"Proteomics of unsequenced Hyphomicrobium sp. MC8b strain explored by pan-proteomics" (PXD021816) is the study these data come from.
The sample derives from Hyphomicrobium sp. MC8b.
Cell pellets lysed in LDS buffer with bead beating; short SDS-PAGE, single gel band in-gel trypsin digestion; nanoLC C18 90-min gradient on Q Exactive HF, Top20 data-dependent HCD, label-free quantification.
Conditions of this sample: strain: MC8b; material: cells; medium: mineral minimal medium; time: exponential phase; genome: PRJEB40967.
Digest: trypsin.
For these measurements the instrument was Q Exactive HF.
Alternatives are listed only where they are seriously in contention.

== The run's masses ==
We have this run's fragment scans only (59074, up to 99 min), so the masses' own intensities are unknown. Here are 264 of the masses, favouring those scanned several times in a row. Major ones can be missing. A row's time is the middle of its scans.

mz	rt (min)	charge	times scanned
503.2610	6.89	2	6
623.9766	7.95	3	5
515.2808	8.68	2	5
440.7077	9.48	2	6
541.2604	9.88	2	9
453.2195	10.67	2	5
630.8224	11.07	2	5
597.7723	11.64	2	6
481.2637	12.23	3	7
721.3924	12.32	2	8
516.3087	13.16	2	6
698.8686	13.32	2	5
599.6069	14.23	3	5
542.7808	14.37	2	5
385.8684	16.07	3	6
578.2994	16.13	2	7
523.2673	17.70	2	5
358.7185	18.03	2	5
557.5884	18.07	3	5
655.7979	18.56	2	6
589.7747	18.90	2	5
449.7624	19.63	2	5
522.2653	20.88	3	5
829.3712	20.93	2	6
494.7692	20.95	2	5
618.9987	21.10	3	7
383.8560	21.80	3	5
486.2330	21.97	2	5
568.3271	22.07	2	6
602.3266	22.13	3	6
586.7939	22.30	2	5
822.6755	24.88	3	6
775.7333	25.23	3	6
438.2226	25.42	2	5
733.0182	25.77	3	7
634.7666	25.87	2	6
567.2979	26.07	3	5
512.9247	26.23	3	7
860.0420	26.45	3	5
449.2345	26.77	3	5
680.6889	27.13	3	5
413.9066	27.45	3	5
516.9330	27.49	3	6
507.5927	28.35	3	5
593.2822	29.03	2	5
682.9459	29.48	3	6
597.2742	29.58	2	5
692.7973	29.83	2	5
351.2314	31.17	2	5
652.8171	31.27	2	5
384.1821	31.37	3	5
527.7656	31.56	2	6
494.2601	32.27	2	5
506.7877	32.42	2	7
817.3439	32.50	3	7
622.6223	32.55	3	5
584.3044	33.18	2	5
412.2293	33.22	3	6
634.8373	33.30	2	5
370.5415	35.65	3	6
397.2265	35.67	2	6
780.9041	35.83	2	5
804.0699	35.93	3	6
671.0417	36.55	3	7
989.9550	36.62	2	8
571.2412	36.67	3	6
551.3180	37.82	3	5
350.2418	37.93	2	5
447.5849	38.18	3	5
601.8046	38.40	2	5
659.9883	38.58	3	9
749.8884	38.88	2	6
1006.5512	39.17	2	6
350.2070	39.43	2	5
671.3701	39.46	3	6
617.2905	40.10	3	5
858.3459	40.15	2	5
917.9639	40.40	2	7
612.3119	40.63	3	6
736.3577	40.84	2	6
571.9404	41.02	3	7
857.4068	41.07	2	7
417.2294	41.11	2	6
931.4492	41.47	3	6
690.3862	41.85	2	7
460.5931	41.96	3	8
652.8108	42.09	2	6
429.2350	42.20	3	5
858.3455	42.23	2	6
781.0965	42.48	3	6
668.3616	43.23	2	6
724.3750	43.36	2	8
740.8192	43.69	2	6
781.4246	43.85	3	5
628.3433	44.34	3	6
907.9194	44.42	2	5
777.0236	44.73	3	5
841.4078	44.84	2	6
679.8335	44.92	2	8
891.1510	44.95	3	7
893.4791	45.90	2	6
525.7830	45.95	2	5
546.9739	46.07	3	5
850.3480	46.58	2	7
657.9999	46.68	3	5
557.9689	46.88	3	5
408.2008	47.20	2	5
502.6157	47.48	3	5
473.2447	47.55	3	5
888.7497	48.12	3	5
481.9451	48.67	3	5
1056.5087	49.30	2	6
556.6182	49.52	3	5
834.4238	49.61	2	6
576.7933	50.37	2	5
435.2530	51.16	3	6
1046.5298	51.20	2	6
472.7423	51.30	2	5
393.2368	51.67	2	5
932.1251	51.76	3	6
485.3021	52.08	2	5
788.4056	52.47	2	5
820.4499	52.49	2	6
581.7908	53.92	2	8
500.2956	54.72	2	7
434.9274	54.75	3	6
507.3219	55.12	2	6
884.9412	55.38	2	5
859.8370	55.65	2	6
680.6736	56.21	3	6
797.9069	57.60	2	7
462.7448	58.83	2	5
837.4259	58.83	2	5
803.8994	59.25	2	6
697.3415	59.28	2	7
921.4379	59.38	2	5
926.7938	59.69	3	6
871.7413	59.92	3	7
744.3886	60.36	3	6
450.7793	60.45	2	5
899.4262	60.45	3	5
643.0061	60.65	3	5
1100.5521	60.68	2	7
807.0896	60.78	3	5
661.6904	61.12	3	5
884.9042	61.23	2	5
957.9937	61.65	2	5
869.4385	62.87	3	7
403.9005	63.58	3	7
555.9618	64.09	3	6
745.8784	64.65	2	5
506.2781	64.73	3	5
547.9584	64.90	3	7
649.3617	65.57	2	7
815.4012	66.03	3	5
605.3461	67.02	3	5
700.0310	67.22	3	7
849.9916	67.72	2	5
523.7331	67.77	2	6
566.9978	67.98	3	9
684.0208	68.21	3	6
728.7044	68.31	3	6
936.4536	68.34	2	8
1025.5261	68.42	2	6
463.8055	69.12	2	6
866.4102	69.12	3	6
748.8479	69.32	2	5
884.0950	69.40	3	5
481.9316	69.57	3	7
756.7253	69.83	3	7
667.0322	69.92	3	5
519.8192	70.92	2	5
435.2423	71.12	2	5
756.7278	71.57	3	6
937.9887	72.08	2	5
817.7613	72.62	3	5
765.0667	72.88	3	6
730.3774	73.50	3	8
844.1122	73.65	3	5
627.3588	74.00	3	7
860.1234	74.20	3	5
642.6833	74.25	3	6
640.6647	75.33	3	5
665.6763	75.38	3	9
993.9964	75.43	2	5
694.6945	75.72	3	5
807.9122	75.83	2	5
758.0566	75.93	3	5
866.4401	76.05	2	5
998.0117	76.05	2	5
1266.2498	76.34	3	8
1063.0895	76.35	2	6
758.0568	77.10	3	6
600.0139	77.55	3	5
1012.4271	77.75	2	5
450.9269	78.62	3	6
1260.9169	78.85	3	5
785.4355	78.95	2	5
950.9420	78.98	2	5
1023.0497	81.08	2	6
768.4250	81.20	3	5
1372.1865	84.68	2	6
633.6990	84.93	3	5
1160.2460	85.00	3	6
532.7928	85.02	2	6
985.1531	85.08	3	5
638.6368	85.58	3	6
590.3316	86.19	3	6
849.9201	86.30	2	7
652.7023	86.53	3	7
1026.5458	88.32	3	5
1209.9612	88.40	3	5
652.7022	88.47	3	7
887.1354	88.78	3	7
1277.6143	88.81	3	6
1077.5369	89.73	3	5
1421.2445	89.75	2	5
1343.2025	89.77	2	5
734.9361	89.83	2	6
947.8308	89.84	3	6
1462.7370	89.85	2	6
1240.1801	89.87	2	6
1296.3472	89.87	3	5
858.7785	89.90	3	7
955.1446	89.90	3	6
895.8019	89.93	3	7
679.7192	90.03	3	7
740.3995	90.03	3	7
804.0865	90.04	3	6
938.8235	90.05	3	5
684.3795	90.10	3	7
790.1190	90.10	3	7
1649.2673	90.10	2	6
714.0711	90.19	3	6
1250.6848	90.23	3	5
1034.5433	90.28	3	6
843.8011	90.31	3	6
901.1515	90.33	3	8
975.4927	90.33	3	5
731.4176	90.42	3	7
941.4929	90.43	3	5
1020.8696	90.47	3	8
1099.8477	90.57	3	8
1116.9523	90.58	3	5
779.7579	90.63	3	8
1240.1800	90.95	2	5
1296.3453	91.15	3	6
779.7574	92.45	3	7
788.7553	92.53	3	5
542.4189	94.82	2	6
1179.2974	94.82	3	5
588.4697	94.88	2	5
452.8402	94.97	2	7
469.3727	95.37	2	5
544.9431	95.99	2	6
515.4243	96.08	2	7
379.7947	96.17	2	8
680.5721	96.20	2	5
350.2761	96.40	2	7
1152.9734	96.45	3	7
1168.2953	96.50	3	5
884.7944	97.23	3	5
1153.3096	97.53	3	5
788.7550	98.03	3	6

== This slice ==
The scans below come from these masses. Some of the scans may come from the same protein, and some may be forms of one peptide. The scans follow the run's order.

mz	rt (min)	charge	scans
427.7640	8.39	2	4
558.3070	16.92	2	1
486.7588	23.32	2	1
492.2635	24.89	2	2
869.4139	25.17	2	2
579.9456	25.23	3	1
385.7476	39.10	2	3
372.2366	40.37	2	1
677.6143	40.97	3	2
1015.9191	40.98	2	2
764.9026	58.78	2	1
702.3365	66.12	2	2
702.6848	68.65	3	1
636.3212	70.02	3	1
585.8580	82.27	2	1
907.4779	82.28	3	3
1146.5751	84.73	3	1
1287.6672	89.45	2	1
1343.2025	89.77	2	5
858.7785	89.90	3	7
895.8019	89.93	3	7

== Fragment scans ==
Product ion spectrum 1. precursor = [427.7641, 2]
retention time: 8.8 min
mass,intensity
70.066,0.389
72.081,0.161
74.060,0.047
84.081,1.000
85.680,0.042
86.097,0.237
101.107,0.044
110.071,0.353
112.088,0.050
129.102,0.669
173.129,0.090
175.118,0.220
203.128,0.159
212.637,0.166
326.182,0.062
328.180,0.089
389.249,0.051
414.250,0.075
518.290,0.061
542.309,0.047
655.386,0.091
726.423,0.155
Peak identities:
ion	m/z
y1 +R	175.118
y6	655.386
y7 +A	726.423
y3-NH3	326.182
a1	101.107
imm. P	70.066
imm. K-NH3	84.081
imm. L/I	86.097
imm. R-NH3	112.088
Interpretation: KALQAPAR 0.99
Source protein: Chaperonin GroEL (groEL, A0A1I7MYD5, Hyphomicrobium facile)

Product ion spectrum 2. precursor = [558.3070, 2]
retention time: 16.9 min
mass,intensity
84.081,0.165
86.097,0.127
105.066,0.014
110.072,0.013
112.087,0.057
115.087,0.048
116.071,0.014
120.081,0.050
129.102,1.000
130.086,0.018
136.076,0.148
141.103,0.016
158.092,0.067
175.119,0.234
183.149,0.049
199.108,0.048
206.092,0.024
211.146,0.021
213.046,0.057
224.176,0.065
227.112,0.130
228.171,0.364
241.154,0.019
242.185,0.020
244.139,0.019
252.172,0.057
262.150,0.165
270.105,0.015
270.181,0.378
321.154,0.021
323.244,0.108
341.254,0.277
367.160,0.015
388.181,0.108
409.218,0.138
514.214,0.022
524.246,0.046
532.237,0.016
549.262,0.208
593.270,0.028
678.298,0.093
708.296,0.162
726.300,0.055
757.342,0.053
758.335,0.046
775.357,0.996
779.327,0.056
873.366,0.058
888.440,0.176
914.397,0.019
Peak identities:
ion	m/z
y1 +R	175.119
y2 +S	262.150
y5 +GTE	549.262
y6 +E	678.298
y7 +P	775.357
y7 2+	388.181
y8 +I	888.440
b2 +VK	228.171
b3 +I	341.254
y1-NH3	158.092
y2-H2O	244.139
y5-NH3	532.237
y7-H2O	757.342
y7-NH3	758.335
b2-NH3	211.146
b3-H2O	323.244
internal KI	242.185
internal PEGTE	514.214
imm. K-NH3	84.081
imm. L/I	86.097
imm. R-NH3	112.087
Interpretation: VKIPEGTESR 0.95
Source protein: Chaperone protein DnaJ (dnaJ, A0A1I7NT74, Hyphomicrobium facile)
Another precursor seems to contribute: SRFSDDAYR, 2+, precursor 558.76. Ions: y3 409.218, y4 524.246, b5 593.270, b6 708.296, y6 726.300, b7 779.327, y7 873.366

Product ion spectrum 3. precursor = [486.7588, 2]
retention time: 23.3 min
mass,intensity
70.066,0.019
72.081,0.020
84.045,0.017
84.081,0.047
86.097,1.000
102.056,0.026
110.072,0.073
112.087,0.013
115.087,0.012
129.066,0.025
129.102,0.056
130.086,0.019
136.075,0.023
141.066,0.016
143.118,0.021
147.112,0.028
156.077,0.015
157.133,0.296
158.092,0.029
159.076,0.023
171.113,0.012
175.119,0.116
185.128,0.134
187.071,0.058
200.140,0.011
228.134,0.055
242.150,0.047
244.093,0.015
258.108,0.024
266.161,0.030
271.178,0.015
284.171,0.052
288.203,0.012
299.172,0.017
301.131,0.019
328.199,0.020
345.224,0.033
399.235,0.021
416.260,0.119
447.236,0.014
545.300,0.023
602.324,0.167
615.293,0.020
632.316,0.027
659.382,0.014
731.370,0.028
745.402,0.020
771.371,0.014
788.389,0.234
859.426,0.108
Peak identities:
ion	m/z
y1 +R	175.119
y2 +L	288.203
y3 +G	345.224
y4 +A	416.260
y5 +E	545.300
y6 +G	602.324
y7 +E	731.370
y8 +G	788.389
y9 +A	859.426
b2 +LA	185.128
b3 +G	242.150
y1-NH3	158.092
y2-NH3	271.178
y3-NH3	328.199
y4-NH3	399.235
a2	157.133
internal AG	129.066
internal GL-CO	143.118
internal GE-CO	159.076
internal GL	171.113
internal GE	187.071
internal GEG	244.093
internal AGE	258.108
imm. E-H2O	84.045
imm. L/I	86.097
imm. E	102.056
imm. R-NH3	112.087
Interpretation: LAGEGEAGLR 0.99
Source protein: Chaperone protein DnaJ (dnaJ, A0A1I7NT74, Hyphomicrobium facile)

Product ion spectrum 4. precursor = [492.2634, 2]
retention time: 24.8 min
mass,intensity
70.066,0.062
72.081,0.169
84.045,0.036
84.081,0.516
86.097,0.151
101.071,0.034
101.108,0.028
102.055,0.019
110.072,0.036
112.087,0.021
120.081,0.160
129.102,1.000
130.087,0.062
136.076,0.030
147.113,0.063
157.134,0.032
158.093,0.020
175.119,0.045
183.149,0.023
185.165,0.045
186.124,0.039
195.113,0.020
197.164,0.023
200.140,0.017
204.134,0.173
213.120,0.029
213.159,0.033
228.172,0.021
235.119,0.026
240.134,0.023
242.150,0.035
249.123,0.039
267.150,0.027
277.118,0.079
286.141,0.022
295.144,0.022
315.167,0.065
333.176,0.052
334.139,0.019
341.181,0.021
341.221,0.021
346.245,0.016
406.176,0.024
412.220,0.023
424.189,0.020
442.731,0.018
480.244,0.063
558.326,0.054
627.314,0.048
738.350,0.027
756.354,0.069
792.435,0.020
Peak identities:
ion	m/z
y1 +K	147.113
y2 +G	204.134
y3 +E	333.176
y4 +F	480.244
y5 +F	627.314
y6 +E	756.354
y7 2+ +K	442.731
b2 +VK	228.172
y1-H2O	129.102
y1-NH3	130.087
y2-H2O	186.124
y3-H2O	315.167
y6-H2O	738.350
internal FEG	334.139
internal EFF-H2O	406.176
internal EFF	424.189
imm. V	72.081
imm. E-H2O	84.045
imm. K-NH3	84.081
imm. K	101.108
imm. E	102.055
imm. F	120.081
Interpretation: VKEFFEGK 0.99
Source protein: Chaperone protein DnaJ (dnaJ, A0A1I7NT74, Hyphomicrobium facile)

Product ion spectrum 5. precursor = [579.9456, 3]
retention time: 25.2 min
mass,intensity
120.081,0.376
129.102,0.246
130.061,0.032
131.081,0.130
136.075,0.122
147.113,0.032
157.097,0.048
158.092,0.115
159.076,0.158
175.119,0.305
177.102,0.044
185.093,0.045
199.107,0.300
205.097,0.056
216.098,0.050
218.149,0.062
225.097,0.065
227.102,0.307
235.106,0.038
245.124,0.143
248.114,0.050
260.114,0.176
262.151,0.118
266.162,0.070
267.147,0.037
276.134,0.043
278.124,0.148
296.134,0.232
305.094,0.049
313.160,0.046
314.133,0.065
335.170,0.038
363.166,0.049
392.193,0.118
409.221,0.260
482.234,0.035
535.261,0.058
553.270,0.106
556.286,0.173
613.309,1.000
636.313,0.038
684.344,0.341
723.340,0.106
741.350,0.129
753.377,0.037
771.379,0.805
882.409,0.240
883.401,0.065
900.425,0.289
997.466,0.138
Peak identities:
ion	m/z
y1 +R	175.119
y2 +S	262.151
y3 +F	409.221
y4 +F	556.286
y5 +G	613.309
y6 +A	684.344
y7 +S	771.379
y8 +E	900.425
y9 +P	997.466
b2 +AS	159.076
b3 +H	296.134
b5 +KE	553.270
b7 +TS	741.350
y1-NH3	158.092
y2-NH3	245.124
y3-NH3	392.193
y7-H2O	753.377
y8-H2O	882.409
y8-NH3	883.401
b3-H2O	278.124
b5-H2O	535.261
b6-H2O	636.313
b7-H2O	723.340
a2	131.081
internal SP-CO	157.097
internal GF-CO	177.102
internal SP	185.093
internal PE-CO	199.107
internal GF	205.097
internal SAG	216.098
internal SH	225.097
internal PE	227.102
internal FS	235.106
internal HK	266.162
internal AGF	276.134
internal SPE	314.133
internal SAGF	363.166
internal SHKE	482.234
imm. F	120.081
Interpretation: ASHKETSPESAGFFSR 0.99
Source protein: Chaperone protein DnaJ (dnaJ, A0A1I7NT74, Hyphomicrobium facile)

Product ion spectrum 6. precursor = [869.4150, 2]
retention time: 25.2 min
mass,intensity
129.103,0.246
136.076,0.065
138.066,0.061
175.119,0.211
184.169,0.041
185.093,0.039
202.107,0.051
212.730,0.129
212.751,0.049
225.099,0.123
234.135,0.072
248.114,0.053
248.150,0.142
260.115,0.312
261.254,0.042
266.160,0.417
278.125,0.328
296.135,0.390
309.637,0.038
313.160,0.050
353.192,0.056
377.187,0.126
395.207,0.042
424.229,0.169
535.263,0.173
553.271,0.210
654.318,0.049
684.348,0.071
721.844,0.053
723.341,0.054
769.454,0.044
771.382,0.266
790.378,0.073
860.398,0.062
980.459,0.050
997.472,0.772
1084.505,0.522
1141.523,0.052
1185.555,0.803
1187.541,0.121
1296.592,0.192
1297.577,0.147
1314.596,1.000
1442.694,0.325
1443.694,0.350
Same neutral mass as scan 5, at another charge and at about the same time. Recurring here: scan 5's b3, b5, y1, y6, y7 and y9.
Peak identities:
ion	m/z
y1 +R	175.119
y6	684.348
y7 +S	771.382
y9 +PE	997.472
y10 +S	1084.505
y11 +T	1185.555
y12 +E	1314.596
y13 +K	1442.694
y13 2+	721.844
y14 2+ +H	790.378
b3 +ASH	296.135
b4 +K	424.229
b5 +E	553.271
b6 +T	654.318
y9-NH3	980.459
y12-H2O	1296.592
y12-NH3	1297.577
b3-H2O	278.125
b5-H2O	535.263
b7-H2O	723.341
parent-H2O 2+	860.398
internal SP	185.093
internal SH	225.099
internal HK	266.160
internal SHK	353.192
y13 isotope	1443.694
Interpretation: ASHKETSPESAGFFSR 0.99
Source protein: Chaperone protein DnaJ (dnaJ, A0A1I7NT74, Hyphomicrobium facile)

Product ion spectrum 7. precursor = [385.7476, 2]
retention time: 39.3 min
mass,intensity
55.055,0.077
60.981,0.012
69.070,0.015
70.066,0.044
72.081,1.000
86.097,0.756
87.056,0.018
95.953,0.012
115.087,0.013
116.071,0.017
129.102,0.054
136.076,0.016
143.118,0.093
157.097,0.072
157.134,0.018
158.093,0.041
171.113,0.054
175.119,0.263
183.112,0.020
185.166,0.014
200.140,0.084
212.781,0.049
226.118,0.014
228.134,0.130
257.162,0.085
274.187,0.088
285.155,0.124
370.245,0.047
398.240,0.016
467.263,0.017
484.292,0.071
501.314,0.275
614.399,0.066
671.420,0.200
Peak identities:
ion	m/z
y1 +R	175.119
y2 +V	274.187
y4 +NI	501.314
y5 +I	614.399
y6 +G	671.420
b2 +VG	157.097
y1-NH3	158.093
y2-NH3	257.162
y3-NH3	370.245
y4-NH3	484.292
a2	129.102
internal GI-CO	143.118
internal GI	171.113
internal IN-CO	200.140
internal IN	228.134
internal GIN	285.155
internal GINI	398.240
imm. V	72.081
imm. L/I	86.097
imm. N	87.056
Interpretation: VGINIVR 0.90
Source protein: Chaperonin GroEL (groEL, A0A1I7MYD5, Hyphomicrobium facile)

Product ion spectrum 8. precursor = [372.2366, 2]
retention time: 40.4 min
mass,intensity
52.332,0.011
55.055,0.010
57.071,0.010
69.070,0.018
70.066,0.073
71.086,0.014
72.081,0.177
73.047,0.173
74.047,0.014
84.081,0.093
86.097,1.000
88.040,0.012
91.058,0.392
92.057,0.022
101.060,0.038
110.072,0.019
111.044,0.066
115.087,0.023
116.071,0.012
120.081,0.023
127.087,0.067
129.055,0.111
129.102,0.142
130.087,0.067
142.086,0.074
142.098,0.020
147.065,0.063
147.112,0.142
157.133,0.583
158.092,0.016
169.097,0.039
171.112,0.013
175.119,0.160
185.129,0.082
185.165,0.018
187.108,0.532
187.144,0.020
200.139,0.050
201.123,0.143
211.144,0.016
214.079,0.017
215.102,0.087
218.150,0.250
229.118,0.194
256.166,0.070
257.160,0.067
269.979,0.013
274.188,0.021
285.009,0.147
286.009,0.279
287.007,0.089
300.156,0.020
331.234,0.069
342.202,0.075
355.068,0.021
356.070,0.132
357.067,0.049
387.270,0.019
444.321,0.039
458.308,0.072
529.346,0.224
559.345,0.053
Peak identities:
ion	m/z
y1 +K	147.112
y2 +A	218.150
y3 +I	331.234
y4 +I	444.321
y5 +D	559.345
b2 +AI	185.129
b3 +D	300.156
y1-H2O	129.102
y1-NH3	130.087
y2-H2O	200.139
y2-NH3	201.123
a2	157.133
internal IDI	342.202
imm. K-NH3	84.081
imm. L/I	86.097
imm. D	88.040
Interpretation: AIDIIAK 0.75 / none of these 0.25
Source protein: FMN-dependent alpha-hydroxy acid dehydrogenase (HYPDE_30993, N0B4D4, Hyphomicrobium denitrificans), if the peptide is right

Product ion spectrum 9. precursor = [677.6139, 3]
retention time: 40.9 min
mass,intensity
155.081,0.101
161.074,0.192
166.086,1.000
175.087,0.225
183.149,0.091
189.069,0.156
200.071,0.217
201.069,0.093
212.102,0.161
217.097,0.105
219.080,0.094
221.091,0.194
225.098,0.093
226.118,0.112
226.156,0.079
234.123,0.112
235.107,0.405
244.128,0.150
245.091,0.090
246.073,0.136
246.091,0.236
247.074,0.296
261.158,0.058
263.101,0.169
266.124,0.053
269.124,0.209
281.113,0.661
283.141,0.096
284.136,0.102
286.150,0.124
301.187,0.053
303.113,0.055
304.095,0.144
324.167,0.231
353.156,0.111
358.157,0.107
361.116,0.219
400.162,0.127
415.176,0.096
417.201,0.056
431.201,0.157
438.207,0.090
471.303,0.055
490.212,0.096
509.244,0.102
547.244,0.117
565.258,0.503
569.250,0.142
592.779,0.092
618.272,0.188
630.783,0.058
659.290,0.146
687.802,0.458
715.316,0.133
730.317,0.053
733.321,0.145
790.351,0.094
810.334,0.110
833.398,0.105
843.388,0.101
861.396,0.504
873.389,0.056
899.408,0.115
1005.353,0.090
Peak identities:
ion	m/z
y1 +F	166.086
y2 +D	281.113
b2 +KD	244.128
b5 +AGH	509.244
b8 +SHG	790.351
b9 +A	861.396
b9 2+	431.201
b13 2+	565.258
b14 2+ +M	630.783
b15 2+ +G	659.290
b16 2+ +G	687.802
b19 2+ +MGG	810.334
y2-H2O	263.101
b2-H2O	226.118
b7-H2O	715.316
b9-H2O	843.388
a9	833.398
internal PG	155.081
internal GM-CO	161.074
internal GM	189.069
internal PGG	212.102
internal MD-CO	219.080
internal HS	225.098
internal GGM	246.091
internal MD	247.074
internal AGH	266.124
internal PGGG	269.124
internal GAPG	283.141
internal GGGM	303.113
internal GMD	304.095
internal AGHS	353.156
internal GGMD	361.116
internal PGGGM	400.162
Interpretation: KDAGHSHGAPGGGMGGMGGMDF 0.90

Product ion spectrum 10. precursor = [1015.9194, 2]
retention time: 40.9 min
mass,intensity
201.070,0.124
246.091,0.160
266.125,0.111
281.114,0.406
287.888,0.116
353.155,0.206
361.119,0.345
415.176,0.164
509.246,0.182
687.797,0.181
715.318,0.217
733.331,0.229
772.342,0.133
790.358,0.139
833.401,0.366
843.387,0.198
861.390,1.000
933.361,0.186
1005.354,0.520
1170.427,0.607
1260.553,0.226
Same neutral mass as scan 9, in a different charge state and at about the same time. The peaks in common include that scan's b5, b8, b9, b16 2+ and y2.
Peak identities:
ion	m/z
y2 +DF	281.114
y13	1170.427
b5	509.246
b7 +SH	733.331
b8 +G	790.358
b9 +A	861.390
b14	1260.553
b16 2+ +GG	687.797
b21 2+	933.361
b7-H2O	715.318
b8-H2O	772.342
b9-H2O	843.387
a9	833.401
internal GGM	246.091
internal AGH	266.125
internal AGHS	353.155
Interpretation: KDAGHSHGAPGGGMGGMGGMDF 0.85 / none of these 0.15

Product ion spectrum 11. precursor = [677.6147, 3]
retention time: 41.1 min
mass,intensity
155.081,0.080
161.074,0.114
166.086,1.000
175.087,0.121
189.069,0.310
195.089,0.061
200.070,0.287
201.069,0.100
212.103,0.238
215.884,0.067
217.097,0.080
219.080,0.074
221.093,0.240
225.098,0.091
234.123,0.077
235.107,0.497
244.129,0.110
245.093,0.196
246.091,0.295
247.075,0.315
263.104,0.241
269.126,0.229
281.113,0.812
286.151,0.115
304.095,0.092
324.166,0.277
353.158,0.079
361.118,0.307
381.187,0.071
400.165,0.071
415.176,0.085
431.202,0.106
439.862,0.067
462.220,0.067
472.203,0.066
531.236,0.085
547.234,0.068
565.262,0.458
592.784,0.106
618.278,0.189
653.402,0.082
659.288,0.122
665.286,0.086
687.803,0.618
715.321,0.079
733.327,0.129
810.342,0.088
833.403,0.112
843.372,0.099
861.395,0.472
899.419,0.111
Same neutral mass as scan 10, in a different charge state and at about the same time. The peaks in common include scan 10's b7, b9, b16 2+ and y2.
Peak identities:
ion	m/z
y1 +F	166.086
y2 +D	281.113
b2 +KD	244.129
b7	733.327
b9 +GA	861.395
b9 2+	431.202
b13 2+	565.262
b15 2+ +MG	659.288
b16 2+ +G	687.803
b19 2+ +MGG	810.342
y2-H2O	263.104
b7-H2O	715.321
a9	833.403
internal PG	155.081
internal GM-CO	161.074
internal GM	189.069
internal GH	195.089
internal PGG	212.103
internal MD-CO	219.080
internal HS	225.098
internal GGM	246.091
internal MD	247.075
internal PGGG	269.126
internal GMD	304.095
internal AGHS	353.158
internal GGMD	361.118
internal PGGGM	400.165
Interpretation: KDAGHSHGAPGGGMGGMGGMDF 0.85 / none of these 0.15

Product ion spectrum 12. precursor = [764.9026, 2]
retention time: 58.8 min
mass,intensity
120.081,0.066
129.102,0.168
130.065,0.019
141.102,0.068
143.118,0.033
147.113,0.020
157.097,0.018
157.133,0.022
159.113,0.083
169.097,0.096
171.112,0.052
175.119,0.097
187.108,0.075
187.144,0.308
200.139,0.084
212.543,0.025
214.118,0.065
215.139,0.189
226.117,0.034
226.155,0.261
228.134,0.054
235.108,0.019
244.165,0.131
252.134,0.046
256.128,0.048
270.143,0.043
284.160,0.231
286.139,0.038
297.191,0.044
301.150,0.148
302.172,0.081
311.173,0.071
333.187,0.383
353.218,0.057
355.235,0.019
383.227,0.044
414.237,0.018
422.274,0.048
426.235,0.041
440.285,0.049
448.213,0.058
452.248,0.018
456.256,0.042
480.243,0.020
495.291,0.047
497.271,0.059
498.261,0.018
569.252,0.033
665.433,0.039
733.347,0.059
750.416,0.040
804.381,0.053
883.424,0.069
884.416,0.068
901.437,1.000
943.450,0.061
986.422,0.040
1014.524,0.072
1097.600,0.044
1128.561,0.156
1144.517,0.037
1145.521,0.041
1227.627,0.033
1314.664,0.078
Peak identities:
ion	m/z
y1 +R	175.119
y3 +GT	333.187
y4 +D	448.213
y7 +GVE	733.347
y8 +A	804.381
y9 +P	901.437
y10 +I	1014.524
y11 +N	1128.561
y12 +V	1227.627
y13 +S	1314.664
b2 +TL	215.139
b3 +S	302.172
y9-H2O	883.424
y9-NH3	884.416
b3-H2O	284.160
b4-H2O	383.227
b5-H2O	497.271
b5-NH3	498.261
a2	187.144
internal GV-CO	129.102
internal PA-CO	141.102
internal GV	157.097
internal SV-CO	159.113
internal PA	169.097
internal SV	187.108
internal NI-CO	200.139
internal VN	214.118
internal PAG	226.117
internal NI	228.134
internal GVE	286.139
internal SVN	301.150
internal LSVN	414.237
internal PAGVED	569.252
Interpretation: TLSVNIPAGVEDGTR 0.99
Source protein: Chaperone protein DnaJ (dnaJ, A0A1I7NT74, Hyphomicrobium facile)

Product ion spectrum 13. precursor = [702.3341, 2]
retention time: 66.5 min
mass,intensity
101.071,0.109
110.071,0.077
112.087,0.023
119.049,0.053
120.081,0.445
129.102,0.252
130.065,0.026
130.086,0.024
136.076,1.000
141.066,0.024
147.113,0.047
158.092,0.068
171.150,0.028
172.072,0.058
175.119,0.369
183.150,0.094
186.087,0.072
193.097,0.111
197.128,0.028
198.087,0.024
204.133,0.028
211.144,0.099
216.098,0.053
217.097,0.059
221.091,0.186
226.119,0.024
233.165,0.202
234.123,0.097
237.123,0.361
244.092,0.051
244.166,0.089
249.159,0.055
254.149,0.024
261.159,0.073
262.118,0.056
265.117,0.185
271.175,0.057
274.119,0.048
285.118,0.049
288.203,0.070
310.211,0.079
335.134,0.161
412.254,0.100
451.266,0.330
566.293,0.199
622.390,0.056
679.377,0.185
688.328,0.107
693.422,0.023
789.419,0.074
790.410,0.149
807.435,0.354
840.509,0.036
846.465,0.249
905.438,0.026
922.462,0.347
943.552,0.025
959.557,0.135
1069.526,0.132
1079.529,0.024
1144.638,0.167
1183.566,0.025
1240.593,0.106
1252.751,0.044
Peak identities:
ion	m/z
y1 +R	175.119
y2 +I	288.203
y3 +Y	451.266
y4 +D	566.293
y5 +L	679.377
y6 +Q	807.435
y7 +D	922.462
y8 +F	1069.526
y9 +N	1183.566
y10 +G	1240.593
b2 +YG	221.091
b3 +N	335.134
y1-NH3	158.092
y2-NH3	271.175
y6-H2O	789.419
y6-NH3	790.410
y7-NH3	905.438
a2	193.097
internal GN	172.072
internal DQ-CO	216.098
internal NF-CO	234.123
internal DQ	244.092
internal NF	262.118
imm. Q	101.071
imm. R-NH3	112.087
imm. F	120.081
imm. Y	136.076
Interpretation: YGNFDQLDYIR 0.99
Source protein: a variant or close relative of ParB-like partition protein (HYPDE_39778, N0B7L0, Hyphomicrobium denitrificans)

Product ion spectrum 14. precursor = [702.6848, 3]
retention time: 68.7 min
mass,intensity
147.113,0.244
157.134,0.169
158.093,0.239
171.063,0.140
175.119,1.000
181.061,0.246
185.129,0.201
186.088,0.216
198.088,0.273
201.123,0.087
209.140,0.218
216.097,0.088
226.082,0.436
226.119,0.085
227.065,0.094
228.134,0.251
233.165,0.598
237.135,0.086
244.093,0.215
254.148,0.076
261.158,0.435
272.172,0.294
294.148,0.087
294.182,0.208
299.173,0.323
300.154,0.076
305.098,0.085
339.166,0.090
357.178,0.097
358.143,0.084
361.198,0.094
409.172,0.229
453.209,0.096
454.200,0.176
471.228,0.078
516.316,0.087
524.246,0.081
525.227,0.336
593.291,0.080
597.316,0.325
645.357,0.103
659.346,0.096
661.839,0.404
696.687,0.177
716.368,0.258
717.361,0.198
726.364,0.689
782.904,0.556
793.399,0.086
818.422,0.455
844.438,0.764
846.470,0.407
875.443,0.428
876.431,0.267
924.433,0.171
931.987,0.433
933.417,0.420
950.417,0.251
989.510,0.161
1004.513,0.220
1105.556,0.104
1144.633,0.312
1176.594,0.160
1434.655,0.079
Peak identities:
ion	m/z
y1 +R	175.119
y4 +LVE	516.316
y5 +E	645.357
y10 2+	597.316
y11 2+ +E	661.839
y12 2+ +E	726.364
y13 2+ +I	782.904
y14 2+ +A	818.422
y15 2+ +N	875.443
y16 2+ +L	931.987
y17 2+ +D	989.510
b2 +QD	244.093
b3 +L	357.178
y1-NH3	158.093
y8-NH3	1004.513
y9-NH3	1105.556
y10-NH3	1176.594
y12-H2O 2+	717.361
b2-H2O	226.082
b2-NH3	227.065
b3-H2O	339.166
b4-H2O	453.209
b4-NH3	454.200
b5-H2O	524.246
b5-NH3	525.227
a2	216.097
parent-H2O 3+	696.687
internal AI-CO	157.134
internal AI	185.129
internal NA	186.088
internal LN	228.134
internal LNA	299.173
Interpretation: QDLNAIEEATGYRELVER 0.99
Source protein: ParB-like partition protein (HYPDE_39778, N0B7L0, Hyphomicrobium denitrificans)

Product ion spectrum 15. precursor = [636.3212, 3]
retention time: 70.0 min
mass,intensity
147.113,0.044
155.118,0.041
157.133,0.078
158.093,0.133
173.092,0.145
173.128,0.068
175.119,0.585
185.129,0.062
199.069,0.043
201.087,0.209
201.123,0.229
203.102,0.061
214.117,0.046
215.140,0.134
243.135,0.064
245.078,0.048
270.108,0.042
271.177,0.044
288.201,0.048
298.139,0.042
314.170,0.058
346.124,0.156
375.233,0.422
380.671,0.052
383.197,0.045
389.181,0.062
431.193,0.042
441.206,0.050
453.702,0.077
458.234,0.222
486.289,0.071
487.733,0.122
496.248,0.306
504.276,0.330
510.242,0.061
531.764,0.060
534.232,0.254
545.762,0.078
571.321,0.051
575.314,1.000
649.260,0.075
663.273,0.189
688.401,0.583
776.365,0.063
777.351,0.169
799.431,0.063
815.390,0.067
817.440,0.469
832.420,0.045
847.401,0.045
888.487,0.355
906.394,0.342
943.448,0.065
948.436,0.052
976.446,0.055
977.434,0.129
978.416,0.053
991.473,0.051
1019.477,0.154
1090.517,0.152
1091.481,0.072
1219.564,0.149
Peak identities:
ion	m/z
y1 +R	175.119
y2 +I	288.201
y3 +S	375.233
y4 +E	504.276
y5 +A	575.314
y6 +L	688.401
y7 +E	817.440
y8 +A	888.487
y14 2+	832.420
b6	777.351
b6 2+	389.181
b7 +E	906.394
b7 2+	453.702
b8 +L	1019.477
b8 2+	510.242
b9 +A	1090.517
b9 2+	545.762
b10 +E	1219.564
y1-NH3	158.093
y2-NH3	271.177
y7-H2O	799.431
b6-NH3 2+	380.671
internal LA-CO	157.133
internal AE-CO	173.092
internal SI-CO	173.128
internal LA	185.129
internal AE	201.087
internal SI	201.123
internal EL-CO	215.140
internal EL	243.135
internal DE	245.078
internal ELA	314.170
internal DFRD	534.232
Interpretation: KDFRDDELAELAESIR 0.98
Source protein: ParB-like partition protein (HYPDE_39778, N0B7L0, Hyphomicrobium denitrificans)

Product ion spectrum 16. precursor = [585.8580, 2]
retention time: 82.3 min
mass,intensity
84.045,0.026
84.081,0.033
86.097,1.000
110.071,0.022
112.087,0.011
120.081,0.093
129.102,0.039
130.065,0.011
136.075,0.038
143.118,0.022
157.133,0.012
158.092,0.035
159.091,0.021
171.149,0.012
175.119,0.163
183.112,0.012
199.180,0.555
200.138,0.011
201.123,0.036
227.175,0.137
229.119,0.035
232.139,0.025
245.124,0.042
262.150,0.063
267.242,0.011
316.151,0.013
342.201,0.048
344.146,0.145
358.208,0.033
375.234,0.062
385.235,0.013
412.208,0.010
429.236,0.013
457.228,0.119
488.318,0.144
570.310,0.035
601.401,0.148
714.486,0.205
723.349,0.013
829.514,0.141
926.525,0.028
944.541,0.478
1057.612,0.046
Peak identities:
ion	m/z
y1 +R	175.119
y2 +S	262.150
y3 +L	375.234
y4 +L	488.318
y5 +L	601.401
y6 +L	714.486
y7 +D	829.514
y8 +D	944.541
y9 +I	1057.612
b2 +LI	227.175
b3 +D	342.201
b4 +D	457.228
b5 +L	570.310
y1-NH3	158.092
y2-NH3	245.124
y3-NH3	358.208
y8-H2O	926.525
a2	199.180
a4	429.236
internal LS-H2O	183.112
internal LS	201.123
internal ID	229.119
internal IDD	344.146
imm. L/I	86.097
imm. R-NH3	112.087
Interpretation: LIDDLLLLSR 0.99
Source protein: histidine kinase (SAMN04488557_0432, A0A1I7MVC3, Hyphomicrobium facile)

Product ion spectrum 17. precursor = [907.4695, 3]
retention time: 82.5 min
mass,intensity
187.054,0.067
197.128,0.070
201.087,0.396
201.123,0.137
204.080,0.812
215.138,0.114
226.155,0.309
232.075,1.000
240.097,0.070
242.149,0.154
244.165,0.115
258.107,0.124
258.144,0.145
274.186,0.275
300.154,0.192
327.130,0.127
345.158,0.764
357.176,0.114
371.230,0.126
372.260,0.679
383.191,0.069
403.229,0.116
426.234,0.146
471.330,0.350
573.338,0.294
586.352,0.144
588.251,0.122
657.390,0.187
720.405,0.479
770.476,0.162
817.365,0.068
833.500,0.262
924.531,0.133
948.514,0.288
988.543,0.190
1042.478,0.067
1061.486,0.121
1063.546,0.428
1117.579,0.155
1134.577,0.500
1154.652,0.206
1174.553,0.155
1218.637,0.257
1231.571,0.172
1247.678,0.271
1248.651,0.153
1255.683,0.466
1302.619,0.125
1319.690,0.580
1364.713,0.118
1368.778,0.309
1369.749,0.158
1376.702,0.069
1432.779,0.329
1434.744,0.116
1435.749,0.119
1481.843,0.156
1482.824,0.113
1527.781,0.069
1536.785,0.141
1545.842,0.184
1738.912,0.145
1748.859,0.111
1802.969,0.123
Peak identities:
ion	m/z
y3 +PKK	372.260
y4 +V	471.330
y5 +D	586.352
y6 +A	657.390
y7 +I	770.476
y9 +AM[Oxidation]	988.543
y10 +E	1117.579
y11 +T	1218.637
y12 +T	1319.690
y13 +I	1432.779
y14 +L	1545.842
y17 +SGL	1802.969
b2 +C[Carbamidomethyl]A	232.075
b3 +L	345.158
b12	1174.553
y12-CH4SO	1255.683
y13-CH4SO	1368.778
a2	204.080
internal VP	197.128
internal EA	201.087
internal IT	215.138
internal PK	226.155
internal DAA	258.107
internal ASV	258.144
internal IAD	300.154
internal SGLL	371.230
internal ADVP	383.191
Interpretation: C[Carbamidomethyl]ALQ[Deamidated]DAASVSGLLITTEAM[Oxidation]IADVPKK selected as M+1 0.50 / C[Carbamidomethyl]ALQDAASVSGLLITTEAM[Oxidation]IADVPKK selected as M+2 0.40
A deamidated peptide is hard to tell from a heavier isotope of the unmodified one.
Source protein: Chaperonin GroEL (groEL, A0A1I7MYD5, Hyphomicrobium facile)

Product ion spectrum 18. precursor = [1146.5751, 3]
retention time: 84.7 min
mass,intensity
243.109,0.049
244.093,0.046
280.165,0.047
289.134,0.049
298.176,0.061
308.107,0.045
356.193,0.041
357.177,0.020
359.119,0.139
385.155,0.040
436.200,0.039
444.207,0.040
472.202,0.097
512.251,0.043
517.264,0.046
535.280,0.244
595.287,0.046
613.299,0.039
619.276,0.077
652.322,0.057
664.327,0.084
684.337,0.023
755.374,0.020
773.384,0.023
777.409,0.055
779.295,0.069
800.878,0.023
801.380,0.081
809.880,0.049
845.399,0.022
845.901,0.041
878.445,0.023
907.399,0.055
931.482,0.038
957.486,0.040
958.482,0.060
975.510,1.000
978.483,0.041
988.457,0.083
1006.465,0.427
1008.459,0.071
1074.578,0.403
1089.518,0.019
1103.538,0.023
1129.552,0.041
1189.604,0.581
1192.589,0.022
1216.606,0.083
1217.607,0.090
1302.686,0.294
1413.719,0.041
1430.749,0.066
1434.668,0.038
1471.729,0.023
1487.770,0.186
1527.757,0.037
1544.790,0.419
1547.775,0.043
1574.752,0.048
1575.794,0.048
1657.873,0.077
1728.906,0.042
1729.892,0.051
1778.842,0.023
Peak identities:
ion	m/z
y5	535.280
y6 +E	664.327
y7 +L	777.409
y8 +T	878.445
y9 +P	975.510
y10 +V	1074.578
y11 +D	1189.604
y12 +I	1302.686
y13 +Q	1430.749
y14 +G	1487.770
y15 +G	1544.790
y16 +L	1657.873
y17 +A	1728.906
b3 +DGA	244.093
b4 +D	359.119
b5 +I	472.202
b6 +F	619.276
b7 +C[Carbamidomethyl]	779.295
b8 +K	907.399
b9 +V	1006.465
b11 +PI	1216.606
b13 +AM[Oxidation]	1434.668
b17	1778.842
y9-H2O	957.486
y9-NH3	958.482
y13-NH3	1413.719
y15-NH3	1527.757
b9-H2O	988.457
b14-CH4SO	1471.729
b15-H2O 2+	809.880
b16-H2O 2+	845.399
b16-NH3 2+	845.901
a5	444.207
internal GGQ	243.109
internal VPT-H2O	280.165
internal C[Carbamidomethyl]K	289.134
internal VPT	298.176
internal FC[Carbamidomethyl]	308.107
internal LGGQ	356.193
internal QID	357.177
internal FC[Carbamidomethyl]K	436.200
b11 isotope	1217.607
Interpretation: DGADIFC[Carbamidomethyl]KVPIAM[Oxidation]TTAALGGQIDVPTLEGTTTR selected as M+2 0.95
Source protein: Chaperone protein DnaJ (dnaJ, A0A1I7NT74, Hyphomicrobium facile)

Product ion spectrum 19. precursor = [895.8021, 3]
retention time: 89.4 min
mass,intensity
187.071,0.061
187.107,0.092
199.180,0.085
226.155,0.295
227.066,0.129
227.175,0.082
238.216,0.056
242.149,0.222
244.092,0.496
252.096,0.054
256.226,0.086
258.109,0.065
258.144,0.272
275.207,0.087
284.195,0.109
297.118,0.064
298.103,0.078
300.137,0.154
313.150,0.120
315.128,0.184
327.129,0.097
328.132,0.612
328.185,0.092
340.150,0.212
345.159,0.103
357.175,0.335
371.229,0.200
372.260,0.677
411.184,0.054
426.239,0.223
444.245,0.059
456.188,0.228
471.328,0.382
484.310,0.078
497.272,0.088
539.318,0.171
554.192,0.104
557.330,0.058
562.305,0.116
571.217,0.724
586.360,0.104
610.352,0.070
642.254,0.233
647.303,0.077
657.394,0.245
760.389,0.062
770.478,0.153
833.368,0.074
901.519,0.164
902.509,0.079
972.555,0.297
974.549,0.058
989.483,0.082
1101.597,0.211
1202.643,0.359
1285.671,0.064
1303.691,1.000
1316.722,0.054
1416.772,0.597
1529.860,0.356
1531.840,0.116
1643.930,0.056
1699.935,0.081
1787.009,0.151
Peak identities:
ion	m/z
y2 +KK	275.207
y3 +P	372.260
y4 +V	471.328
y5 +D	586.360
y6 +A	657.394
y7 +I	770.478
y8 +M	901.519
y9 +A	972.555
y10 +E	1101.597
y11 +T	1202.643
y12 +T	1303.691
y13 +I	1416.772
y14 +L	1529.860
y17 +SGL	1787.009
b3 +C[Pyro-carbamidomethyl]AL	328.132
b4 +Q	456.188
b5 +D	571.217
b6 +A	642.254
y12-H2O	1285.671
b5-NH3	554.192
a3	300.137
internal DA	187.071
internal SV	187.107
internal LL-CO	199.180
internal PK	226.155
internal LL	227.175
internal LQ	242.149
internal QD	244.092
internal DAA	258.109
internal ASV	258.144
internal GLL	284.195
internal QDA	315.128
internal LQD	357.175
internal SGLL	371.229
Interpretation: C[Pyro-carbamidomethyl]ALQDAASVSGLLITTEAMIADVPKK 0.70 / none of these 0.30
Source protein: Chaperonin GroEL (groEL, A0A1I7MYD5, Hyphomicrobium facile), if the peptide is right

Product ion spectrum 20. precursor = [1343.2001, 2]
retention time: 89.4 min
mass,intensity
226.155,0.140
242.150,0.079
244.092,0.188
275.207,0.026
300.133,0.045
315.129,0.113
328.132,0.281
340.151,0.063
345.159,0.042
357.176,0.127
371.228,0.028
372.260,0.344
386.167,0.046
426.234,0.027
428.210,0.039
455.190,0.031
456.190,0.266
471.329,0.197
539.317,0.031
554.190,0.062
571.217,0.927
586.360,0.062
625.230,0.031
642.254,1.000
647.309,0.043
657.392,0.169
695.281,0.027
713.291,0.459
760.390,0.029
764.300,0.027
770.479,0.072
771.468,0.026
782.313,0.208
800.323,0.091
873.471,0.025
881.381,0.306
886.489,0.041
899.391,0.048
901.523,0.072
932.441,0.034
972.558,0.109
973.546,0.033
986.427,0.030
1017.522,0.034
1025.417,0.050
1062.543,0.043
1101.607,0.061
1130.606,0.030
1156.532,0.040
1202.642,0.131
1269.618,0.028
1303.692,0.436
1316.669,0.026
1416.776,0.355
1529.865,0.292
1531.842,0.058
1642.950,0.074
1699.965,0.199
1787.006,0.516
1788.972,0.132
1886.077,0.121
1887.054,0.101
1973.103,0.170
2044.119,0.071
Peak identities:
ion	m/z
y2 +KK	275.207
y3 +P	372.260
y4 +V	471.329
y5 +D	586.360
y6 +A	657.392
y7 +I	770.479
y8 +M	901.523
y9 +A	972.558
y10 +E	1101.607
y11 +T	1202.642
y12 +T	1303.692
y13 +I	1416.776
y14 +L	1529.865
y15 +L	1642.950
y16 +G	1699.965
y17 +S	1787.006
y18 +V	1886.077
y19 +S	1973.103
y20 +A	2044.119
b3 +C[Pyro-carbamidomethyl]AL	328.132
b4 +Q	456.190
b5 +D	571.217
b6 +A	642.254
b7 +A	713.291
b8 +S	800.323
b9 +V	899.391
b10 +S	986.427
b12 +GL	1156.532
b13 +L	1269.618
b5-NH3	554.190
b6-NH3	625.230
b7-H2O	695.281
b8-H2O	782.313
b9-H2O	881.381
a3	300.133
internal PK	226.155
internal LQ	242.150
internal QD	244.092
internal QDA	315.129
internal LQD	357.176
internal SGLL	371.228
internal QDAA	386.167
Interpretation: C[Pyro-carbamidomethyl]ALQDAASVSGLLITTEAMIADVPKK 0.70 / none of these 0.30
Source protein: Chaperonin GroEL (groEL, A0A1I7MYD5, Hyphomicrobium facile), if the peptide is right

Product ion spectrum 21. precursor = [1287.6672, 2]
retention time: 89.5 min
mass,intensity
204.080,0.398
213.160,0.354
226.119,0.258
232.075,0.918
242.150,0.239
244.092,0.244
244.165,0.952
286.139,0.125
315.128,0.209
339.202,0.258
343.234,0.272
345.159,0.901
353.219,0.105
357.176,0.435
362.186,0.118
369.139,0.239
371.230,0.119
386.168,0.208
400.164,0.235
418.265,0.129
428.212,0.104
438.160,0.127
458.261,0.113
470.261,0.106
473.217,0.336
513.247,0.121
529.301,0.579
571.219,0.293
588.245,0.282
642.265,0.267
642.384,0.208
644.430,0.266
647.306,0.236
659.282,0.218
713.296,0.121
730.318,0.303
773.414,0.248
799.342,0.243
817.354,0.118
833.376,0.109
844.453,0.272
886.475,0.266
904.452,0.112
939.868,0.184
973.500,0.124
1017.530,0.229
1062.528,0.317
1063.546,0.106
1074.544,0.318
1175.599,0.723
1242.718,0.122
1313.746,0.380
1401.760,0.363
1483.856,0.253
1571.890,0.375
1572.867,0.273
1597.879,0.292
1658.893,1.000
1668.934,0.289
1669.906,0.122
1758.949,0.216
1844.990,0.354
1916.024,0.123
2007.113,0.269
Peak identities:
ion	m/z
y2 +PK	244.165
y3 +V	343.234
y4 +D	458.261
y5 +A	529.301
y6 +I	642.384
y7 +M	773.414
y8 +A	844.453
y9 +E	973.500
y10 +T	1074.544
y11 +T	1175.599
y13 +LI	1401.760
y15 +GL	1571.890
y16 +S	1658.893
y18 +SV	1844.990
y19 +A	1916.024
b2 +C[Carbamidomethyl]A	232.075
b3 +L	345.159
b4 +Q	473.217
b5 +D	588.245
b6 +A	659.282
b7 +A	730.318
b8 +S	817.354
b5-NH3	571.219
b6-NH3	642.265
b7-NH3	713.296
b8-H2O	799.342
a2	204.080
internal LQ	242.150
internal QD	244.092
internal ADV	286.139
internal QDA	315.128
internal LQD	357.176
internal SGLL	371.230
internal QDAA	386.168
internal ALQD	428.212
Interpretation: C[Carbamidomethyl]ALQDAASVSGLLITTEAMIADVPK 0.99
Source protein: Chaperonin GroEL (groEL, A0A1I7MYD5, Hyphomicrobium facile)

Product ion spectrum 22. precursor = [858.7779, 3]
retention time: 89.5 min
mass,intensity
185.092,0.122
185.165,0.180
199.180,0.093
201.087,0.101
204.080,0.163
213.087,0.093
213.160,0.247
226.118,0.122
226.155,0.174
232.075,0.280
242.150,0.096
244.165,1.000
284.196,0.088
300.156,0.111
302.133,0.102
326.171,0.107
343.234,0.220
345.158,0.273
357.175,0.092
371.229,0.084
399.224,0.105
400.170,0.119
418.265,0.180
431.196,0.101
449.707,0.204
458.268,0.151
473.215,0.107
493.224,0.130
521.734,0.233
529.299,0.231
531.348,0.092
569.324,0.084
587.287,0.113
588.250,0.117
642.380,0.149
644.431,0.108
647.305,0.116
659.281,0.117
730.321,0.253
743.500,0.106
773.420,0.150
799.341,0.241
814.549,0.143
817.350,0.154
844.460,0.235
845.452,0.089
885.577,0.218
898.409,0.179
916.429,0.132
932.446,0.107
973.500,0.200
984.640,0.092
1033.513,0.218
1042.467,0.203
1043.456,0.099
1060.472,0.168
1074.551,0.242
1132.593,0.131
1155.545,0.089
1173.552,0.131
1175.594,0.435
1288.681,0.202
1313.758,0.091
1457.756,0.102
The same neutral mass as scan 21, at another charge and at about the same time. Shared peaks include scan 21's y3, y5, y6, y7, y8, y9, y10 and y11.
Peak identities:
ion	m/z
y2 +PK	244.165
y3 +V	343.234
y5 +AD	529.299
y6 +I	642.380
y7 +M	773.420
y8 +A	844.460
y9 +E	973.500
y10 +T	1074.551
y11 +T	1175.594
y12 +I	1288.681
b2 +C[Carbamidomethyl]A	232.075
b3 +L	345.158
b4 +Q	473.215
b5 +D	588.250
b6 +A	659.281
b7 +A	730.321
b8 +S	817.350
b9 +V	916.429
b11 +SG	1060.472
b12 +L	1173.552
y2-H2O	226.155
b8-H2O	799.341
b9-H2O	898.409
b11-H2O	1042.467
b11-NH3	1043.456
b12-H2O	1155.545
a2	204.080
internal EA	201.087
internal LQ	242.150
internal GLL	284.196
internal IAD	300.156
internal TEA	302.133
internal LQD	357.175
internal SGLL	371.229
internal IADV	399.224
internal MIAD	431.196
Interpretation: C[Carbamidomethyl]ALQDAASVSGLLITTEAMIADVPK 0.99
Source protein: Chaperonin GroEL (groEL, A0A1I7MYD5, Hyphomicrobium facile)

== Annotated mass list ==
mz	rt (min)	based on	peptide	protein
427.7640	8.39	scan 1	KALQAPAR	groEL
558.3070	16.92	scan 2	VKIPEGTESR	dnaJ
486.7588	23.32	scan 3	LAGEGEAGLR	dnaJ
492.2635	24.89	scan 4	VKEFFEGK	dnaJ
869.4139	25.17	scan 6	ASHKETSPESAGFFSR	dnaJ
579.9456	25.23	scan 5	ASHKETSPESAGFFSR	dnaJ
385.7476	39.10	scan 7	VGINIVR	groEL
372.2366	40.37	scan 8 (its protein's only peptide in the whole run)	AIDIIAK (uncertain)	FMN-dependent alpha-hydroxy acid dehydrogenase (N0B4D4), if the peptide is right (rests on one peptide)
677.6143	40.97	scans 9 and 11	KDAGHSHGAPGGGMGGMGGMDF	-
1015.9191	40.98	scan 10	KDAGHSHGAPGGGMGGMGGMDF	-
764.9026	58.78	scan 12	TLSVNIPAGVEDGTR	dnaJ
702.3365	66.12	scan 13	YGNFDQLDYIR	a variant or close relative of ParB-like partition protein (N0B7L0)
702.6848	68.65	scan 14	QDLNAIEEATGYRELVER	ParB-like partition protein (N0B7L0)
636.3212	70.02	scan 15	KDFRDDELAELAESIR	ParB-like partition protein (N0B7L0)
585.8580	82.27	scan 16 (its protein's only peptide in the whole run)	LIDDLLLLSR	histidine kinase (A0A1I7MVC3) (rests on one peptide)
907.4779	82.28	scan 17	C[Carbamidomethyl]ALQ[Deamidated]DAASVSGLLITTEAM[Oxidation]IADVPKK selected as M+1 (uncertain)	groEL
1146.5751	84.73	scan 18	DGADIFC[Carbamidomethyl]KVPIAM[Oxidation]TTAALGGQIDVPTLEGTTTR selected as M+2	dnaJ
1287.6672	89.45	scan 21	C[Carbamidomethyl]ALQDAASVSGLLITTEAMIADVPK	groEL
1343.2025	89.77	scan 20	C[Pyro-carbamidomethyl]ALQDAASVSGLLITTEAMIADVPKK (uncertain)	groEL, if the peptide is right
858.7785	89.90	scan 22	C[Carbamidomethyl]ALQDAASVSGLLITTEAMIADVPK	groEL
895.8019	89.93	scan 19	C[Pyro-carbamidomethyl]ALQDAASVSGLLITTEAMIADVPKK (uncertain)	groEL, if the peptide is right

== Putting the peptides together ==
- Scans 1, 7, 17, 21 and 22: 4 peptides of Chaperonin GroEL (groEL, A0A1I7MYD5, Hyphomicrobium facile). These scans cover residues 437-451 and 502-527 of its 548 residues. Scans 19 and 20 may belong here too.
- Scans 2, 3, 4, 5, 6, 12 and 18: 6 peptides of Chaperone protein DnaJ (dnaJ, A0A1I7NT74, Hyphomicrobium facile). These scans cover residues 222-236, 239-248, 270-312 and 359-382 of its 384 residues.
- Scans 13, 14 and 15: 3 peptides of ParB-like partition protein (HYPDE_39778, N0B7L0, Hyphomicrobium denitrificans) or of its close relatives.